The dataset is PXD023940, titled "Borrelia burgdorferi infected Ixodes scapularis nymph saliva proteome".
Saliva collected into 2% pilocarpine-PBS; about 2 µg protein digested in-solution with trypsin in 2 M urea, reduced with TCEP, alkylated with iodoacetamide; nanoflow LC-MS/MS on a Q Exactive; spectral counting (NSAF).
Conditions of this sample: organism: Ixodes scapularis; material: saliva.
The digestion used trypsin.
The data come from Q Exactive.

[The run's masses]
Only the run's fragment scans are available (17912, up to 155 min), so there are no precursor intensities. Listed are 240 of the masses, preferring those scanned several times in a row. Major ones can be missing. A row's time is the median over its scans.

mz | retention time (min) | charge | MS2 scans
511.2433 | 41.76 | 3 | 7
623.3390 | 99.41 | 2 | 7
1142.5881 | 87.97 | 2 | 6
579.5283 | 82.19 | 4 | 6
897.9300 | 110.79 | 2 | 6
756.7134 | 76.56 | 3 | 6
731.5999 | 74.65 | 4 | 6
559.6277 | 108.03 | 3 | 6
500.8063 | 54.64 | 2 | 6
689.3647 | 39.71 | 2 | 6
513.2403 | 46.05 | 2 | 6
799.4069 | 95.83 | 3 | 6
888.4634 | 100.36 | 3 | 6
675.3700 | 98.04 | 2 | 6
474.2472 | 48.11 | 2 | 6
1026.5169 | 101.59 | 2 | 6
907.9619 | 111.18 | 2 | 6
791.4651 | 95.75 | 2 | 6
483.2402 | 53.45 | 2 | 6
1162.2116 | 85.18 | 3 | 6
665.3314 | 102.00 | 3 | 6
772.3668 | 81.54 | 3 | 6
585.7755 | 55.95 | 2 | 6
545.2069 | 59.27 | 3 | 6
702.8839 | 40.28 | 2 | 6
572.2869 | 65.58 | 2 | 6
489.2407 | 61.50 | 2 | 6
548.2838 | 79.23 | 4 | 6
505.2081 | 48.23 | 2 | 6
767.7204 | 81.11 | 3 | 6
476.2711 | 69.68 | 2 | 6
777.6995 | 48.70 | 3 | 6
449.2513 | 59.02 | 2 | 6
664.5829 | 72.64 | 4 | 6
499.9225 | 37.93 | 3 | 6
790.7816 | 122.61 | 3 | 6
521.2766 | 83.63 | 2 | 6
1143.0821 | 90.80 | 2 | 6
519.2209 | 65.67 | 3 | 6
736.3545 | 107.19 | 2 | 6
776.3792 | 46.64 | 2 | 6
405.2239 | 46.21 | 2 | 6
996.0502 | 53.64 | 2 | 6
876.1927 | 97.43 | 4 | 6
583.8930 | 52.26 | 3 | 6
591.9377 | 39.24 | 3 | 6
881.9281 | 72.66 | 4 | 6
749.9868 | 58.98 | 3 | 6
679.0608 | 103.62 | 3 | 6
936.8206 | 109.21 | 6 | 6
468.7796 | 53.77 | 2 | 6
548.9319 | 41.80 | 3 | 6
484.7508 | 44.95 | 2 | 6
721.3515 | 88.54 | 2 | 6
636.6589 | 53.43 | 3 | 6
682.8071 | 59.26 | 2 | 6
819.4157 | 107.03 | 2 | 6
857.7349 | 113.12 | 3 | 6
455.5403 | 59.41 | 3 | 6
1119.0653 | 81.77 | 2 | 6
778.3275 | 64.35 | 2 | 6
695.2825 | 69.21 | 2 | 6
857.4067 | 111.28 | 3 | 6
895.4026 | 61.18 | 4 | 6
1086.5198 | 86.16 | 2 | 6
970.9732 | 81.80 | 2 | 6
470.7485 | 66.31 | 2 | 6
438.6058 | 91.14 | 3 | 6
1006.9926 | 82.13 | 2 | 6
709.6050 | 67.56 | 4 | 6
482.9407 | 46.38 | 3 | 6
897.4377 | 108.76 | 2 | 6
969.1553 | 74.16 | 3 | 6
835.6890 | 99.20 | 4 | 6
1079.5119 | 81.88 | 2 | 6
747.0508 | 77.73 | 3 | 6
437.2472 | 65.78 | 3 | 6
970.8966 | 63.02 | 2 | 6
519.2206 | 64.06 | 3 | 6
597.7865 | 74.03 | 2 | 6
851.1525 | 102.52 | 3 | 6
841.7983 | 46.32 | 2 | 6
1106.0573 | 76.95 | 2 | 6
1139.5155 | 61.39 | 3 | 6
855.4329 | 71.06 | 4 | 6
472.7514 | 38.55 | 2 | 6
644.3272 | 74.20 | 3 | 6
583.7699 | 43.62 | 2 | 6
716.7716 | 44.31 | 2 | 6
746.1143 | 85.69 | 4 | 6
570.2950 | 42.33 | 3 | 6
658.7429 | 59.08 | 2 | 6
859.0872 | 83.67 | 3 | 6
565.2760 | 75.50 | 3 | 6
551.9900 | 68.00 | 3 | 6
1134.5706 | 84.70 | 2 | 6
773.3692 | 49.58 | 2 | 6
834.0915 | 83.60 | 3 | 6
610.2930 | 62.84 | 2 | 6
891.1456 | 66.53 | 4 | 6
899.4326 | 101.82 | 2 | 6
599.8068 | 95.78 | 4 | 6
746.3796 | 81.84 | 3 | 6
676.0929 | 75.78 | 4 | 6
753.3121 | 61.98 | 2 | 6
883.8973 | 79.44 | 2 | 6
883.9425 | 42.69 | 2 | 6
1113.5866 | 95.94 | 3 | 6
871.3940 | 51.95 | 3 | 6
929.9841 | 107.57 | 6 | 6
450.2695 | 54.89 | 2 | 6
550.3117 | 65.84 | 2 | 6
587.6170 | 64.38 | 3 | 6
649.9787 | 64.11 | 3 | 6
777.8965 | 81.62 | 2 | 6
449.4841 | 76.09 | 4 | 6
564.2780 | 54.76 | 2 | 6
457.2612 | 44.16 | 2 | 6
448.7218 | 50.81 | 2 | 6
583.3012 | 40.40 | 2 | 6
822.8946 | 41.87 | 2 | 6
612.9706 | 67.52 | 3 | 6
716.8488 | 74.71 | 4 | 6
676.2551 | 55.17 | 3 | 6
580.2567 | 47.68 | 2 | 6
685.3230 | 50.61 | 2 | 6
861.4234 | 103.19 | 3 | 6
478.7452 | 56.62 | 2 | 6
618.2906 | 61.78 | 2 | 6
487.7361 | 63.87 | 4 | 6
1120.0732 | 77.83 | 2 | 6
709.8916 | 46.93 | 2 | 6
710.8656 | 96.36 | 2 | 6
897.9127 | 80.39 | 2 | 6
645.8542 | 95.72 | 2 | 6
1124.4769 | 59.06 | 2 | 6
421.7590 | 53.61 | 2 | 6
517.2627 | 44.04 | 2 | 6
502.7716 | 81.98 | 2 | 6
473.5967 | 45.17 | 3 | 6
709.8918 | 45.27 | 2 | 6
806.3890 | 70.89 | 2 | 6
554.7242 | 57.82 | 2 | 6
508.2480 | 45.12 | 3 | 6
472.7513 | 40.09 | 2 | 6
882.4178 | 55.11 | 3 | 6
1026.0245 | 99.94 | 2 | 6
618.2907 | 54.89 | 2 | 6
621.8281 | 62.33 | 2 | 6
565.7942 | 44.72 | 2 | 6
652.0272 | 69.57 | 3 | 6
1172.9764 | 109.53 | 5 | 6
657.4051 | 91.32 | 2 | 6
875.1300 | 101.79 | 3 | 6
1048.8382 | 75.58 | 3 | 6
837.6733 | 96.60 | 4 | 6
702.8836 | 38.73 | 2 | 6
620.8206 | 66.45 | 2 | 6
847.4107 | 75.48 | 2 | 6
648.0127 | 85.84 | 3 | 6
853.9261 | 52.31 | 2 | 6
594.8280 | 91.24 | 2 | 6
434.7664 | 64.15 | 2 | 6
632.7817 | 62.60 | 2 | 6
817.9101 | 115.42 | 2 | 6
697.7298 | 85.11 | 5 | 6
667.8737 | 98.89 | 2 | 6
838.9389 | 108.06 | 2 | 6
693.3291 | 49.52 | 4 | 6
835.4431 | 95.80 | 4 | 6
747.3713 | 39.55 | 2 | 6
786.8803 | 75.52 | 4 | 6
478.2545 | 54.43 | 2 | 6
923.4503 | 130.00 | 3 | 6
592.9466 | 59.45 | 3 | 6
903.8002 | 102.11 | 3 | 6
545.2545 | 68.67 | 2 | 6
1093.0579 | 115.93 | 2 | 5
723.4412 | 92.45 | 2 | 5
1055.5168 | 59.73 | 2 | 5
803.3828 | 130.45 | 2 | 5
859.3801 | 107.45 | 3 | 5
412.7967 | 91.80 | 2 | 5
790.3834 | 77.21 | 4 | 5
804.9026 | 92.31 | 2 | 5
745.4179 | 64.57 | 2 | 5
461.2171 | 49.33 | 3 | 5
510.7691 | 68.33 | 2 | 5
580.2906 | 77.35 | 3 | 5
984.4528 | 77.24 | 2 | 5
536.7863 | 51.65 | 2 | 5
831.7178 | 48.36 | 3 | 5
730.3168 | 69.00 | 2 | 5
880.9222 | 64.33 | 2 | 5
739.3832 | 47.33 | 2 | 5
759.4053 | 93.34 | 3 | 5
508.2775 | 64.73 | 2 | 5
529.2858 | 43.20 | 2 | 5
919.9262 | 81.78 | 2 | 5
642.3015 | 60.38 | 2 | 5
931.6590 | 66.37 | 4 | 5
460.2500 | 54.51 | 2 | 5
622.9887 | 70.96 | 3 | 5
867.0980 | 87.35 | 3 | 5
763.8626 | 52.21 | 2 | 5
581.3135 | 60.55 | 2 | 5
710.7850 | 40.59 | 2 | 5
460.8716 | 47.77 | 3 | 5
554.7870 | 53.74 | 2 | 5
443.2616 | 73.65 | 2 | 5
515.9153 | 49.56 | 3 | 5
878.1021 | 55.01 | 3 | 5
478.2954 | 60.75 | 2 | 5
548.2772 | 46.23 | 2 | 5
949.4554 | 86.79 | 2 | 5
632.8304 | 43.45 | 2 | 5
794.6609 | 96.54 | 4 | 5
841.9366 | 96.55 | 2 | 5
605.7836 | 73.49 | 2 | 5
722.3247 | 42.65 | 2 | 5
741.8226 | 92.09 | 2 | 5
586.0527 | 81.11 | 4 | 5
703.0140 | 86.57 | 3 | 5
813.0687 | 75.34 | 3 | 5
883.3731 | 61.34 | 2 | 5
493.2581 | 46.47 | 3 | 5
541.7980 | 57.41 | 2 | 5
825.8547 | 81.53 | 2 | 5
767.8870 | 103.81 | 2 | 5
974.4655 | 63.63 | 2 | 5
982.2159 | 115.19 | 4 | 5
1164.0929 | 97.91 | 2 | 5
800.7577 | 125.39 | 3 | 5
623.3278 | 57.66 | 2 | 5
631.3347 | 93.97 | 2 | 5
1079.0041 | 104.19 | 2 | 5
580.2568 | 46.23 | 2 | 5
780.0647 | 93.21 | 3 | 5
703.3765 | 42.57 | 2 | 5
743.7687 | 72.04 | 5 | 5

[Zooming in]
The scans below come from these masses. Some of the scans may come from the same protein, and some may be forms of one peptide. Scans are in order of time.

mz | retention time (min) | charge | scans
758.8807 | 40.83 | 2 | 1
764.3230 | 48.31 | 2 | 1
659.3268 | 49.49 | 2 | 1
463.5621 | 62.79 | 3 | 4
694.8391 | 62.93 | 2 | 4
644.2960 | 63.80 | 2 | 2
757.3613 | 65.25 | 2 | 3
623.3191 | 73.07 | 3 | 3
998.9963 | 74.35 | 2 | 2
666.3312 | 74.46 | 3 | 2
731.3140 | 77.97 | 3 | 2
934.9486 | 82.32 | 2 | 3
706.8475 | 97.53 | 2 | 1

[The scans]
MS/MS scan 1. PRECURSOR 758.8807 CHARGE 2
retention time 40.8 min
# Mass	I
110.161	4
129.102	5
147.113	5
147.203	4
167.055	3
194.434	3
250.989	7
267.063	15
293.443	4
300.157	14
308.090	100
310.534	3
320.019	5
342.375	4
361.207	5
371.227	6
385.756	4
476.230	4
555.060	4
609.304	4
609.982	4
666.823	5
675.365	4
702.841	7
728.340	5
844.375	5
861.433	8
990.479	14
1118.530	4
Assigned peaks:
y_1 147.113
y_3 361.207
y_4 476.230
y_6 675.365
y_8 861.433
y_9 990.479
y_10 1118.530
y_11^2 609.304
y_12^2 666.823
b_3 300.157
y_1-H2O 129.102
Putative peptide: IADVQEADKADVDK
Reliability: 99%
Next best: -
From: Aldehyde dehydrogenase, putative (IscW_ISCW012082, B7QAL5)

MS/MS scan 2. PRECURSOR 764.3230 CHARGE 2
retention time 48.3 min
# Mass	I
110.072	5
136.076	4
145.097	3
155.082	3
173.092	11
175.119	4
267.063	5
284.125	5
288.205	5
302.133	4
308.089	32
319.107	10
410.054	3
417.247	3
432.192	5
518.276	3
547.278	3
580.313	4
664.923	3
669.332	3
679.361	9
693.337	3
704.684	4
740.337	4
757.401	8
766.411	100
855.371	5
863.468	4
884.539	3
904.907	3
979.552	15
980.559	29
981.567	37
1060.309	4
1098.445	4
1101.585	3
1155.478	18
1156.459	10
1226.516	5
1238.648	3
Assigned peaks:
y_1 175.119
y_2 288.205
y_3 417.247
y_4 580.313
y_5 740.337
y_6 855.371
y_8 1098.445
y_9 1155.478
y_10 1226.516
b_2 173.092
b_3 302.133
b_2-H2O 155.082
b_3-H2O 284.125
a_2 145.097
Y immonium 136.076
Putative peptide: ATEAGDQDC[Carbamidomethyl]YEIR
Reliability: 99%
Next best: -
From: Dipeptidyl peptidase 3 (IscW_ISCW013099, B7QBM2)

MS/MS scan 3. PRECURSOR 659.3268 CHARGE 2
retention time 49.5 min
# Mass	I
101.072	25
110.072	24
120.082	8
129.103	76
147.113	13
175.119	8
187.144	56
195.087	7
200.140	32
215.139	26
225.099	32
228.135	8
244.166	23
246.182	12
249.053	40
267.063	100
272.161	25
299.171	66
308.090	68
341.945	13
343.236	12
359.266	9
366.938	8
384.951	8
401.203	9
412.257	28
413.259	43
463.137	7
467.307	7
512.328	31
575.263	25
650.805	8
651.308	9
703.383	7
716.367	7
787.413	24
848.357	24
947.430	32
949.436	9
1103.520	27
Assigned peaks:
y_1 147.113
y_5 575.263
y_8 848.357
y_9 947.430
y_11 1103.520
b_2 215.139
b_3 272.161
y_1-H2O 129.103
a_2 187.144
a_3 244.166
Putative peptide: TLGVVDGTPC[Carbamidomethyl]GNK
Reliability: 99%
Next best: -
From: Truncated secreted metalloprotease (Q8MVB0)

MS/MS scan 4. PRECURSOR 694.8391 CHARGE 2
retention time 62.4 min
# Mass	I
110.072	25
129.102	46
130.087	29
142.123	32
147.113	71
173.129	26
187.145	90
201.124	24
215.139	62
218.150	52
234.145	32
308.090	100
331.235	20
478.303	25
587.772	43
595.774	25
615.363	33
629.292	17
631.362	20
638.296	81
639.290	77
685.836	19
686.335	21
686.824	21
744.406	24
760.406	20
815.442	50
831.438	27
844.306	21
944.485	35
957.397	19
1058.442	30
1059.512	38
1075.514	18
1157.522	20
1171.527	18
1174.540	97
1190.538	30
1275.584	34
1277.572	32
Assigned peaks:
y_1 147.113
y_2 218.150
y_3 331.235
y_4 478.303
y_5 615.363
y_6 744.406
y_7 815.442
y_8 944.485
y_9 1059.512
y_10 1174.540
y_10^2 587.772
y_11 1275.584
y_11^2 638.296
b_2 215.139
b_9 1058.442
b_10 1171.527
y_1-H2O 129.102
y_1-NH3 130.087
y_2-NH3 201.124
y_10-NH3 1157.522
y_11-H2O^2 629.292
a_2 187.145
precursor-H2O^2 685.836
H immonium 110.072
precursor-H2O^2 13C 686.335
Putative peptide: LTDDEAEHFLAK
Reliability: 75%
Next best: -

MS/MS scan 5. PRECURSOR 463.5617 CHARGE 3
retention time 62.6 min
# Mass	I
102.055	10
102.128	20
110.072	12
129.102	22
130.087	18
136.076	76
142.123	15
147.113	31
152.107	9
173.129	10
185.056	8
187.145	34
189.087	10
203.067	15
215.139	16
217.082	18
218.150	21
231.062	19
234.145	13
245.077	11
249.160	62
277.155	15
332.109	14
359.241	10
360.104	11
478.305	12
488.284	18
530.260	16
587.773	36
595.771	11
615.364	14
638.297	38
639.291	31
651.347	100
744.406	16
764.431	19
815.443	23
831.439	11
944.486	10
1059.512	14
Assigned peaks:
y_1 147.113
y_2 218.150
y_4 478.305
y_5 615.364
y_6 744.406
y_7 815.443
y_8 944.486
y_9 1059.512
y_9^2 530.260
y_10^2 587.773
y_11^2 638.297
b_2 215.139
y_1-H2O 129.102
y_1-NH3 130.087
a_2 187.145
TDD internal 332.109
DDE internal 360.104
E immonium 102.055
H immonium 110.072
Putative peptide: LTDDEAEHFLAK
Reliability: 75%
Next best: -

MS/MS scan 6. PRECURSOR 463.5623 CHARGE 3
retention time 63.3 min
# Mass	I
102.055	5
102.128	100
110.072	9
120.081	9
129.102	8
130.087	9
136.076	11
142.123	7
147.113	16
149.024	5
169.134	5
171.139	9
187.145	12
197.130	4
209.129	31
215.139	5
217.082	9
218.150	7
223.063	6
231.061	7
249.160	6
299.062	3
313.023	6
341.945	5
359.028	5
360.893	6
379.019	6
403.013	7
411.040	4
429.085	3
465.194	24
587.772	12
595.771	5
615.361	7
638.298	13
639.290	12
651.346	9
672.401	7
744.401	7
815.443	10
Assigned peaks:
y_1 147.113
y_2 218.150
y_5 615.361
y_6 744.401
y_7 815.443
y_10^2 587.772
y_11^2 638.298
b_2 215.139
y_1-H2O 129.102
y_1-NH3 130.087
b_2-H2O 197.130
a_2 187.145
E immonium 102.055
H immonium 110.072
F immonium 120.081
Putative peptide: LTDDEAEHFLAK
Reliability: 75%
Next best: -

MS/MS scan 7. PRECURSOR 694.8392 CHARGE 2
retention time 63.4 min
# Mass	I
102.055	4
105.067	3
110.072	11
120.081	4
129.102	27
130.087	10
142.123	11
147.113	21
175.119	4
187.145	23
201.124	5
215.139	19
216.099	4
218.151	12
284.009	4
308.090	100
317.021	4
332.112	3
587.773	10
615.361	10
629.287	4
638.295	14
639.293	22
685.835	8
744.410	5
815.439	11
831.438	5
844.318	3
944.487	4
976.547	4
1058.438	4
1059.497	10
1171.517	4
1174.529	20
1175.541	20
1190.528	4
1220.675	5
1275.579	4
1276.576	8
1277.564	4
Assigned peaks:
y_1 147.113
y_2 218.151
y_5 615.361
y_6 744.410
y_7 815.439
y_8 944.487
y_9 1059.497
y_10 1174.529
y_10^2 587.773
y_11 1275.579
y_11^2 638.295
b_2 215.139
b_9 1058.438
b_10 1171.517
y_1-H2O 129.102
y_1-NH3 130.087
y_2-NH3 201.124
y_11-H2O^2 629.287
a_2 187.145
precursor-H2O^2 685.835
E immonium 102.055
H immonium 110.072
F immonium 120.081
y_10 13C 1175.541
Putative peptide: LTDDEAEHFLAK
Reliability: 75%
Next best: -

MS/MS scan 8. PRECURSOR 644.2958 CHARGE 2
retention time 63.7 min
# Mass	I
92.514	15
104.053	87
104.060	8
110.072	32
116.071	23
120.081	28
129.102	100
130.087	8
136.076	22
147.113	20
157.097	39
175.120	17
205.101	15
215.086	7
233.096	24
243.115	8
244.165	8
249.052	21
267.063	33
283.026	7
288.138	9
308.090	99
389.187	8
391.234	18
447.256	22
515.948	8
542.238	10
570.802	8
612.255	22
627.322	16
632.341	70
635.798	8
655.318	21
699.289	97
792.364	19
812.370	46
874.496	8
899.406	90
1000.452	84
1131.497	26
Assigned peaks:
y_1 175.120
y_4 612.255
y_5 699.289
y_6 812.370
y_7 899.406
y_8 1000.452
y_9 1131.497
b_2 157.097
b_3 288.138
b_4 389.187
a_2 129.102
MT-CO internal 205.101
MT-H2O internal 215.086
MT internal 233.096
M immonium 104.053
Y immonium 136.076
Putative peptide: GVMTSLSNYC[Carbamidomethyl]R
Reliability: 99%
Next best: -
From: Truncated secreted metalloprotease (Q8MVB0)

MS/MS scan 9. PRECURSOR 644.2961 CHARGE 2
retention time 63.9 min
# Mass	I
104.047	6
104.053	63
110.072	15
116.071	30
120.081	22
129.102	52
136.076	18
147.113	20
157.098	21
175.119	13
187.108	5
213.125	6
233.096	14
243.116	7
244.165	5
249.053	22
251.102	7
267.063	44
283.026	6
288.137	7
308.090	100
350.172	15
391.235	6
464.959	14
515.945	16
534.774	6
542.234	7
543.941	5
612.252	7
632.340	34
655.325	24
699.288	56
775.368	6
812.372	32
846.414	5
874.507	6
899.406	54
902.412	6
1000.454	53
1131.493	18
The same precursor as scan 8 and at about the same time. Recurring here: scan 8's b_3, y_1, y_4, y_5, y_6, y_7, y_8 and y_9.
Assigned peaks:
y_1 175.119
y_4 612.252
y_5 699.288
y_6 812.372
y_7 899.406
y_8 1000.454
y_9 1131.493
b_2 157.098
b_3 288.137
a_2 129.102
MT internal 233.096
M immonium 104.053
Y immonium 136.076
Putative peptide: GVMTSLSNYC[Carbamidomethyl]R
Reliability: 99%
Next best: -
From: Truncated secreted metalloprotease (Q8MVB0)

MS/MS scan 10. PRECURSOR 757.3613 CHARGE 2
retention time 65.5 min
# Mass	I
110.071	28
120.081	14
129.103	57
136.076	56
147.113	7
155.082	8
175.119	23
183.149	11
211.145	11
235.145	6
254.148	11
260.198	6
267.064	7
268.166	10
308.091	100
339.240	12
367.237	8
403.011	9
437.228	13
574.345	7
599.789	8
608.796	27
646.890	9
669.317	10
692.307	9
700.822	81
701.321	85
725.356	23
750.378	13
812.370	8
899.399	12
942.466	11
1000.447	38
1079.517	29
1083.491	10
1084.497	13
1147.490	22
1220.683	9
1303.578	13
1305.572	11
Against scan 9, the neutral mass is about 226.13 Da heavier. Shared peaks include scan 9's y_1, y_6, y_7 and y_8.
Assigned peaks:
y_1 175.119
y_6 812.370
y_7 899.399
y_8 1000.447
y_9 1147.490
y_11 1303.578
y_12^2 700.822
b_2 211.145
b_3 268.166
b_4 367.237
y_9-CH4SO 1083.491
y_12-NH3^2 692.307
a_2 183.149
a_4 339.240
PGV internal 254.148
Y immonium 136.076
y_12^2 13C 701.321
y_9-CH4SO 13C 1084.497
Putative peptide: LPGVM[Oxidation]TSLSNYC[Carbamidomethyl]R
Reliability: 99%
Next best: -
From: Truncated secreted metalloprotease (Q8MVB0)

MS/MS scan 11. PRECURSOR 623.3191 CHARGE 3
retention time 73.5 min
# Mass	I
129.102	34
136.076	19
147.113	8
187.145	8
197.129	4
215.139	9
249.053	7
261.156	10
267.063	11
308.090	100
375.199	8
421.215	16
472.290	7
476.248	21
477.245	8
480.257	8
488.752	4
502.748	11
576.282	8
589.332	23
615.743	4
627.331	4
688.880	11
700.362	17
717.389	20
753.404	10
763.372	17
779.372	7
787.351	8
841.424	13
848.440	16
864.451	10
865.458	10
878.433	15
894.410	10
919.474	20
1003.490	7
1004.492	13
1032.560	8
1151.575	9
Assigned peaks: no ion series assigned
Putative peptide: unidentified

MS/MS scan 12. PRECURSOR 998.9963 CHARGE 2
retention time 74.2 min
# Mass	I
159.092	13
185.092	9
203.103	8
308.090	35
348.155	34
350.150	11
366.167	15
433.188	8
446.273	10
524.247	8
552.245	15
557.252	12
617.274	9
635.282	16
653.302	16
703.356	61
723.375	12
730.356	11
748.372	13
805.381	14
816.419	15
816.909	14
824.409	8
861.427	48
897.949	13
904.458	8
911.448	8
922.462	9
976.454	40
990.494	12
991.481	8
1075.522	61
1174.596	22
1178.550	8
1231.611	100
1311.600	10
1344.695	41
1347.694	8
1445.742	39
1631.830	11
Assigned peaks:
y_4 446.273
y_6 703.356
y_8 861.427
y_9 976.454
y_10 1075.522
y_11 1174.596
y_12 1231.611
y_13 1344.695
y_14 1445.742
y_14^2 723.375
y_15 1631.830
y_15^2 816.419
y_16^2 897.949
b_2 203.103
b_3 366.167
b_4 552.245
b_8 922.462
b_2-H2O 185.092
b_3-H2O 348.155
b_5-H2O 635.282
b_6-H2O 748.372
b_7-H2O 805.381
b_8-H2O 904.458
a_4 524.247
YW internal 350.150
PC[Carbamidomethyl]GNK internal 557.252
W immonium 159.092
Putative peptide: TTYWTLGVVDGTPC[Carbamidomethyl]GNKK
Reliability: 99%
Next best: -
From: Truncated secreted metalloprotease (Q8MVB0)

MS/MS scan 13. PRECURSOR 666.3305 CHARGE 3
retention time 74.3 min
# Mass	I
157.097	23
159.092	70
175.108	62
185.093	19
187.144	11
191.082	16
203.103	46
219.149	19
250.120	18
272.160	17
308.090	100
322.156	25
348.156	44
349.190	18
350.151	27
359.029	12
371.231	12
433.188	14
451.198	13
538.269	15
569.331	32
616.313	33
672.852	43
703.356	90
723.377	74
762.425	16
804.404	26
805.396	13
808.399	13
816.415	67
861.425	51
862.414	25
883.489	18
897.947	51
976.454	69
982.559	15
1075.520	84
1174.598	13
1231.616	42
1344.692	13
The same neutral mass as scan 12, at another charge and at about the same time. The peaks in common include scan 12's y_9, y_10, y_11, y_12, y_13, y_14^2, y_15^2 and y_16^2.
Assigned peaks:
y_6 703.356
y_7 804.404
y_8 861.425
y_9 976.454
y_10 1075.520
y_10^2 538.269
y_11 1174.598
y_12 1231.616
y_12^2 616.313
y_13 1344.692
y_13^2 672.852
y_14^2 723.377
y_15^2 816.415
y_16^2 897.947
b_2 203.103
b_2-H2O 185.093
b_3-H2O 348.156
b_7-H2O 805.396
a_2 175.108
GV internal 157.097
TLG internal 272.160
YW-CO internal 322.156
YW internal 350.151
TLGV internal 371.231
TYW-H2O internal 433.188
TYW internal 451.198
W immonium 159.092
Putative peptide: TTYWTLGVVDGTPC[Carbamidomethyl]GNKK
Reliability: 99%
Next best: -
From: Truncated secreted metalloprotease (Q8MVB0)

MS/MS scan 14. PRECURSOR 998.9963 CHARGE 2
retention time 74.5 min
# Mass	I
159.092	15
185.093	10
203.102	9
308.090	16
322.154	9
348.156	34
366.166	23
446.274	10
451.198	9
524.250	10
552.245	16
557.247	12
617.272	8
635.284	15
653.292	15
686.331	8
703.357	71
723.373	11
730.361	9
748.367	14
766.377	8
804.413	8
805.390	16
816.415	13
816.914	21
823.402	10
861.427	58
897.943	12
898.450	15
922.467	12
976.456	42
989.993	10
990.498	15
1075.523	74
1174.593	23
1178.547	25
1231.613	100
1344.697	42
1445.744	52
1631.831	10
Same precursor as scan 12 and at about the same time. Shared peaks include scan 12's y_11, y_12, y_13, y_14, y_14^2, y_15, y_15^2 and y_16^2.
Assigned peaks:
y_4 446.274
y_6 703.357
y_7 804.413
y_8 861.427
y_9 976.456
y_10 1075.523
y_11 1174.593
y_12 1231.613
y_13 1344.697
y_14 1445.744
y_14^2 723.373
y_15 1631.831
y_15^2 816.415
y_16^2 897.943
b_2 203.102
b_3 366.166
b_4 552.245
b_5 653.292
b_6 766.377
b_7 823.402
b_8 922.467
y_6-NH3 686.331
b_2-H2O 185.093
b_3-H2O 348.156
b_5-H2O 635.284
b_6-H2O 748.367
b_7-H2O 805.390
a_4 524.250
precursor-H2O^2 989.993
TYW internal 451.198
PC[Carbamidomethyl]GNK internal 557.247
W immonium 159.092
y_15^2 13C 816.914
y_16^2 13C 898.450
precursor-H2O^2 13C 990.498
Putative peptide: TTYWTLGVVDGTPC[Carbamidomethyl]GNKK
Reliability: 99%
Next best: -
From: Truncated secreted metalloprotease (Q8MVB0)

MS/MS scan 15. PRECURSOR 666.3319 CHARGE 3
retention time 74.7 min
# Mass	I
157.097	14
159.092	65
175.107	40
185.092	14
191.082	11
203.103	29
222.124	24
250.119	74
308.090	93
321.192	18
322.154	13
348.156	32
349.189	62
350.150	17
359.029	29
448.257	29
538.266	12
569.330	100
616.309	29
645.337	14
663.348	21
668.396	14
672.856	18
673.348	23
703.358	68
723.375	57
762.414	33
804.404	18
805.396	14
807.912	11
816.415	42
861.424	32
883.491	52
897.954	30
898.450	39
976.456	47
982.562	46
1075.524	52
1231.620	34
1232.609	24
The same neutral mass as scan 12, at another charge and at about the same time. Recurring here: scan 12's y_6, y_8, y_9, y_10, y_12, y_14^2, y_15^2 and y_16^2.
Assigned peaks:
y_6 703.358
y_7 804.404
y_8 861.424
y_9 976.456
y_10 1075.524
y_10^2 538.266
y_12 1231.620
y_12^2 616.309
y_13^2 672.856
y_14^2 723.375
y_15^2 816.415
y_16^2 897.954
b_2 203.103
y_15-NH3^2 807.912
b_2-H2O 185.092
b_3-H2O 348.156
b_7-H2O 805.396
a_2 175.107
GV internal 157.097
YW-CO internal 322.154
YW internal 350.150
W immonium 159.092
y_16^2 13C 898.450
Putative peptide: TTYWTLGVVDGTPC[Carbamidomethyl]GNKK
Reliability: 99%
Next best: -
From: Truncated secreted metalloprotease (Q8MVB0)

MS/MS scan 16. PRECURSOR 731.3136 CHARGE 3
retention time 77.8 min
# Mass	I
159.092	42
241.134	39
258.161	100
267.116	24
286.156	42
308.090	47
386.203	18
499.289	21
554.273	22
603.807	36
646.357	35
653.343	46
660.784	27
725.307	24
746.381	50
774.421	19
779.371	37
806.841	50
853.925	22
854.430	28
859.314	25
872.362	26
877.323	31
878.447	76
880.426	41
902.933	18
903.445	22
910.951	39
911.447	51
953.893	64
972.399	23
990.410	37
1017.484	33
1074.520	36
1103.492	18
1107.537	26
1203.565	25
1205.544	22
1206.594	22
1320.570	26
Assigned peaks:
y_8 880.426
y_9 1017.484
y_11 1205.544
y_12 1320.570
y_12^2 660.784
y_13^2 725.307
y_14^2 806.841
y_16^2 953.893
b_2 286.156
b_6 872.362
a_2 258.161
W immonium 159.092
Putative peptide: WVYMYEN[Deamidated]GMHADEAYGVR
Reliability: 90%
Next best: -
From: Truncated secreted metalloprotease (Q8MVB0)

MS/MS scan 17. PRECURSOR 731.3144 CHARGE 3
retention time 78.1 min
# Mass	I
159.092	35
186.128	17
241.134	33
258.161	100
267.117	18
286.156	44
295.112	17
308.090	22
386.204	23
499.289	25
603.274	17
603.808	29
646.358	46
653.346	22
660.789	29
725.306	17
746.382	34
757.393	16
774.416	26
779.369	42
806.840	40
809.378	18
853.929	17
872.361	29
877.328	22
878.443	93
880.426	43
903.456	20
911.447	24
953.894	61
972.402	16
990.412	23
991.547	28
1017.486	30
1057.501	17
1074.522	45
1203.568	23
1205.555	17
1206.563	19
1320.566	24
Same precursor as scan 16 and at about the same time. Shared peaks include scan 16's y_8, y_9, y_11, y_12, y_12^2, y_13^2, y_14^2 and y_16^2.
Assigned peaks:
y_7 809.378
y_8 880.426
y_9 1017.486
y_11 1205.555
y_11^2 603.274
y_12 1320.566
y_12^2 660.789
y_13^2 725.306
y_14^2 806.840
y_16^2 953.894
b_2 286.156
b_6 872.361
a_2 258.161
YM-CO internal 267.117
YM internal 295.112
W immonium 159.092
y_11 13C 1206.563
Putative peptide: WVYMYEN[Deamidated]GMHADEAYGVR
Reliability: 90%
Next best: -
From: Truncated secreted metalloprotease (Q8MVB0)

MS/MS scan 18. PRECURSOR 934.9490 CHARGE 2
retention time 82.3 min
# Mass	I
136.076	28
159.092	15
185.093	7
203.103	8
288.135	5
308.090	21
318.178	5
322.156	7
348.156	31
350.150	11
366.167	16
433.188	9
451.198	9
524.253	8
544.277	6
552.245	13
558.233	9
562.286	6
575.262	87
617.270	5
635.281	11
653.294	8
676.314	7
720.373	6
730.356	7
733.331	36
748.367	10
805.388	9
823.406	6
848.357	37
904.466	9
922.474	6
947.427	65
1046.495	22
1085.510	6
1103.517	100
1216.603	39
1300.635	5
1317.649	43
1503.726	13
Against scan 13, this peptide measures about 128.09 Da lighter. The peaks in common include scan 13's b_2. Moved by the same mass: scan 13's y_6 to 575.262 (y_5 here), y_7 to 676.314 (y_6 here), y_8 to 733.331 (y_7 here), y_9 to 848.357 (y_8 here), y_10 to 947.427 (y_9 here).
Assigned peaks:
y_3 318.178
y_5 575.262
y_6 676.314
y_7 733.331
y_8 848.357
y_9 947.427
y_10 1046.495
y_11 1103.517
y_12 1216.603
y_13 1317.649
y_14 1503.726
b_2 203.103
b_3 366.167
b_4 552.245
b_5 653.294
b_7 823.406
b_8 922.474
y_5-NH3 558.233
y_11-H2O 1085.510
y_13-NH3 1300.635
b_2-H2O 185.093
b_3-H2O 348.156
b_5-H2O 635.281
b_6-H2O 748.367
b_7-H2O 805.388
b_8-H2O 904.466
a_4 524.253
WT internal 288.135
YW-CO internal 322.156
YW internal 350.150
TYW-H2O internal 433.188
TYW internal 451.198
Y immonium 136.076
W immonium 159.092
Putative peptide: TTYWTLGVVDGTPC[Carbamidomethyl]GNK
Reliability: 99%
Next best: -
From: Truncated secreted metalloprotease (Q8MVB0)

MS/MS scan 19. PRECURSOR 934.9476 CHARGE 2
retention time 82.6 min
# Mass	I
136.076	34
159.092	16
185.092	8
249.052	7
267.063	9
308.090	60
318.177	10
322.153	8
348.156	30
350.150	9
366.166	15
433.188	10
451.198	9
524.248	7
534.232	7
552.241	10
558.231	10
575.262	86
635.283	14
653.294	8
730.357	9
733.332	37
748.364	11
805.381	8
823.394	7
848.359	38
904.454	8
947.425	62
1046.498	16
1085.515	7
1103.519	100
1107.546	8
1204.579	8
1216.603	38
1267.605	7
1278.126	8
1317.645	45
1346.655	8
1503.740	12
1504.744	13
Same precursor as scan 18 and at about the same time. The peaks in common include that scan's y_7, y_8, y_9, y_10, y_11, y_12, y_13 and y_14.
Assigned peaks:
y_3 318.177
y_5 575.262
y_7 733.332
y_8 848.359
y_9 947.425
y_10 1046.498
y_11 1103.519
y_12 1216.603
y_13 1317.645
y_14 1503.740
b_3 366.166
b_4 552.241
b_5 653.294
b_7 823.394
y_5-NH3 558.231
y_11-H2O 1085.515
b_2-H2O 185.092
b_3-H2O 348.156
b_4-H2O 534.232
b_5-H2O 635.283
b_6-H2O 748.364
b_7-H2O 805.381
b_8-H2O 904.454
a_4 524.248
YW-CO internal 322.153
YW internal 350.150
TYW-H2O internal 433.188
TYW internal 451.198
Y immonium 136.076
W immonium 159.092
y_14 13C 1504.744
Putative peptide: TTYWTLGVVDGTPC[Carbamidomethyl]GNK
Reliability: 99%
Next best: -
From: Truncated secreted metalloprotease (Q8MVB0)

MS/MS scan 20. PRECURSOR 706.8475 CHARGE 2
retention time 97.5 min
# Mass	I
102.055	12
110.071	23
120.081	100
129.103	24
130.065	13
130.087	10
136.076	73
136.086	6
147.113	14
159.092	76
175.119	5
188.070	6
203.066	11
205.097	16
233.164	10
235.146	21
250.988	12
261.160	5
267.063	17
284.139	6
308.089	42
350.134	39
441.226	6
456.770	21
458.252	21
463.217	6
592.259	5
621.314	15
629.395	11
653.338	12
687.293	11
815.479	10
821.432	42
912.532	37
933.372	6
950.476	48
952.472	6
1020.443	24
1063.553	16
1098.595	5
Assigned peaks:
y_1 175.119
y_3 458.252
y_4 621.314
y_6 821.432
y_7 950.476
y_8 1063.553
b_2 203.066
b_3 350.134
b_4 463.217
b_5 592.259
y_3-NH3 441.226
FL-CO internal 233.164
FL internal 261.160
PW internal 284.139
E immonium 102.055
F immonium 120.081
Y immonium 136.076
W immonium 159.092
Putative peptide: SDFLEISYPWR
Reliability: 50%
Next best: SDFIEISYPWR (50%)
From: a variant or close relative of Putative secreted protein (A0A4D5S6V4)
Likely co-fragmented peptide: DGKGEAEFGEWPWQAAVLK/3 at m/z 706.68, with y_1 147.113, y_6 629.395, b_7 687.293, y_7 815.479, y_8 912.532

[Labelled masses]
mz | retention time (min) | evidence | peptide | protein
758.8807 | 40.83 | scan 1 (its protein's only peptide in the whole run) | IADVQEADKADVDK | Aldehyde dehydrogenase, putative (B7QAL5) (rests on one peptide)
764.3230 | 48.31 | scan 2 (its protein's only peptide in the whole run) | ATEAGDQDC[Carbamidomethyl]YEIR | Dipeptidyl peptidase 3 (B7QBM2) (rests on one peptide)
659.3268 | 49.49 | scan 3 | TLGVVDGTPC[Carbamidomethyl]GNK | Truncated secreted metalloprotease (Q8MVB0)
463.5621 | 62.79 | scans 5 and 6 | LTDDEAEHFLAK (uncertain) | -
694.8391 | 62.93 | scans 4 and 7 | LTDDEAEHFLAK (uncertain) | -
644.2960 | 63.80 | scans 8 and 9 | GVMTSLSNYC[Carbamidomethyl]R | Truncated secreted metalloprotease (Q8MVB0)
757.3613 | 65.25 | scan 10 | LPGVM[Oxidation]TSLSNYC[Carbamidomethyl]R | Truncated secreted metalloprotease (Q8MVB0)
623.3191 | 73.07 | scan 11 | unlabelled | -
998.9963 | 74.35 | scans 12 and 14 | TTYWTLGVVDGTPC[Carbamidomethyl]GNKK | Truncated secreted metalloprotease (Q8MVB0)
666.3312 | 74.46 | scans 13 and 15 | TTYWTLGVVDGTPC[Carbamidomethyl]GNKK | Truncated secreted metalloprotease (Q8MVB0)
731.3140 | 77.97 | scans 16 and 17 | WVYMYEN[Deamidated]GMHADEAYGVR | Truncated secreted metalloprotease (Q8MVB0)
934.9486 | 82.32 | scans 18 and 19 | TTYWTLGVVDGTPC[Carbamidomethyl]GNK | Truncated secreted metalloprotease (Q8MVB0)
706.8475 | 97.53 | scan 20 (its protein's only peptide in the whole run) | SDFLEISYPWR (I or L uncertain) | a variant or close relative of Putative secreted protein (A0A4D5S6V4) (rests on one peptide)

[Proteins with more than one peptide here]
- Scans 3, 8, 9, 10, 12, 13, 14, 15, 16, 17, 18 and 19: 6 peptides of Truncated secreted metalloprotease (Q8MVB0). These scans cover residues 293-323 and 333-350 of its 367 residues.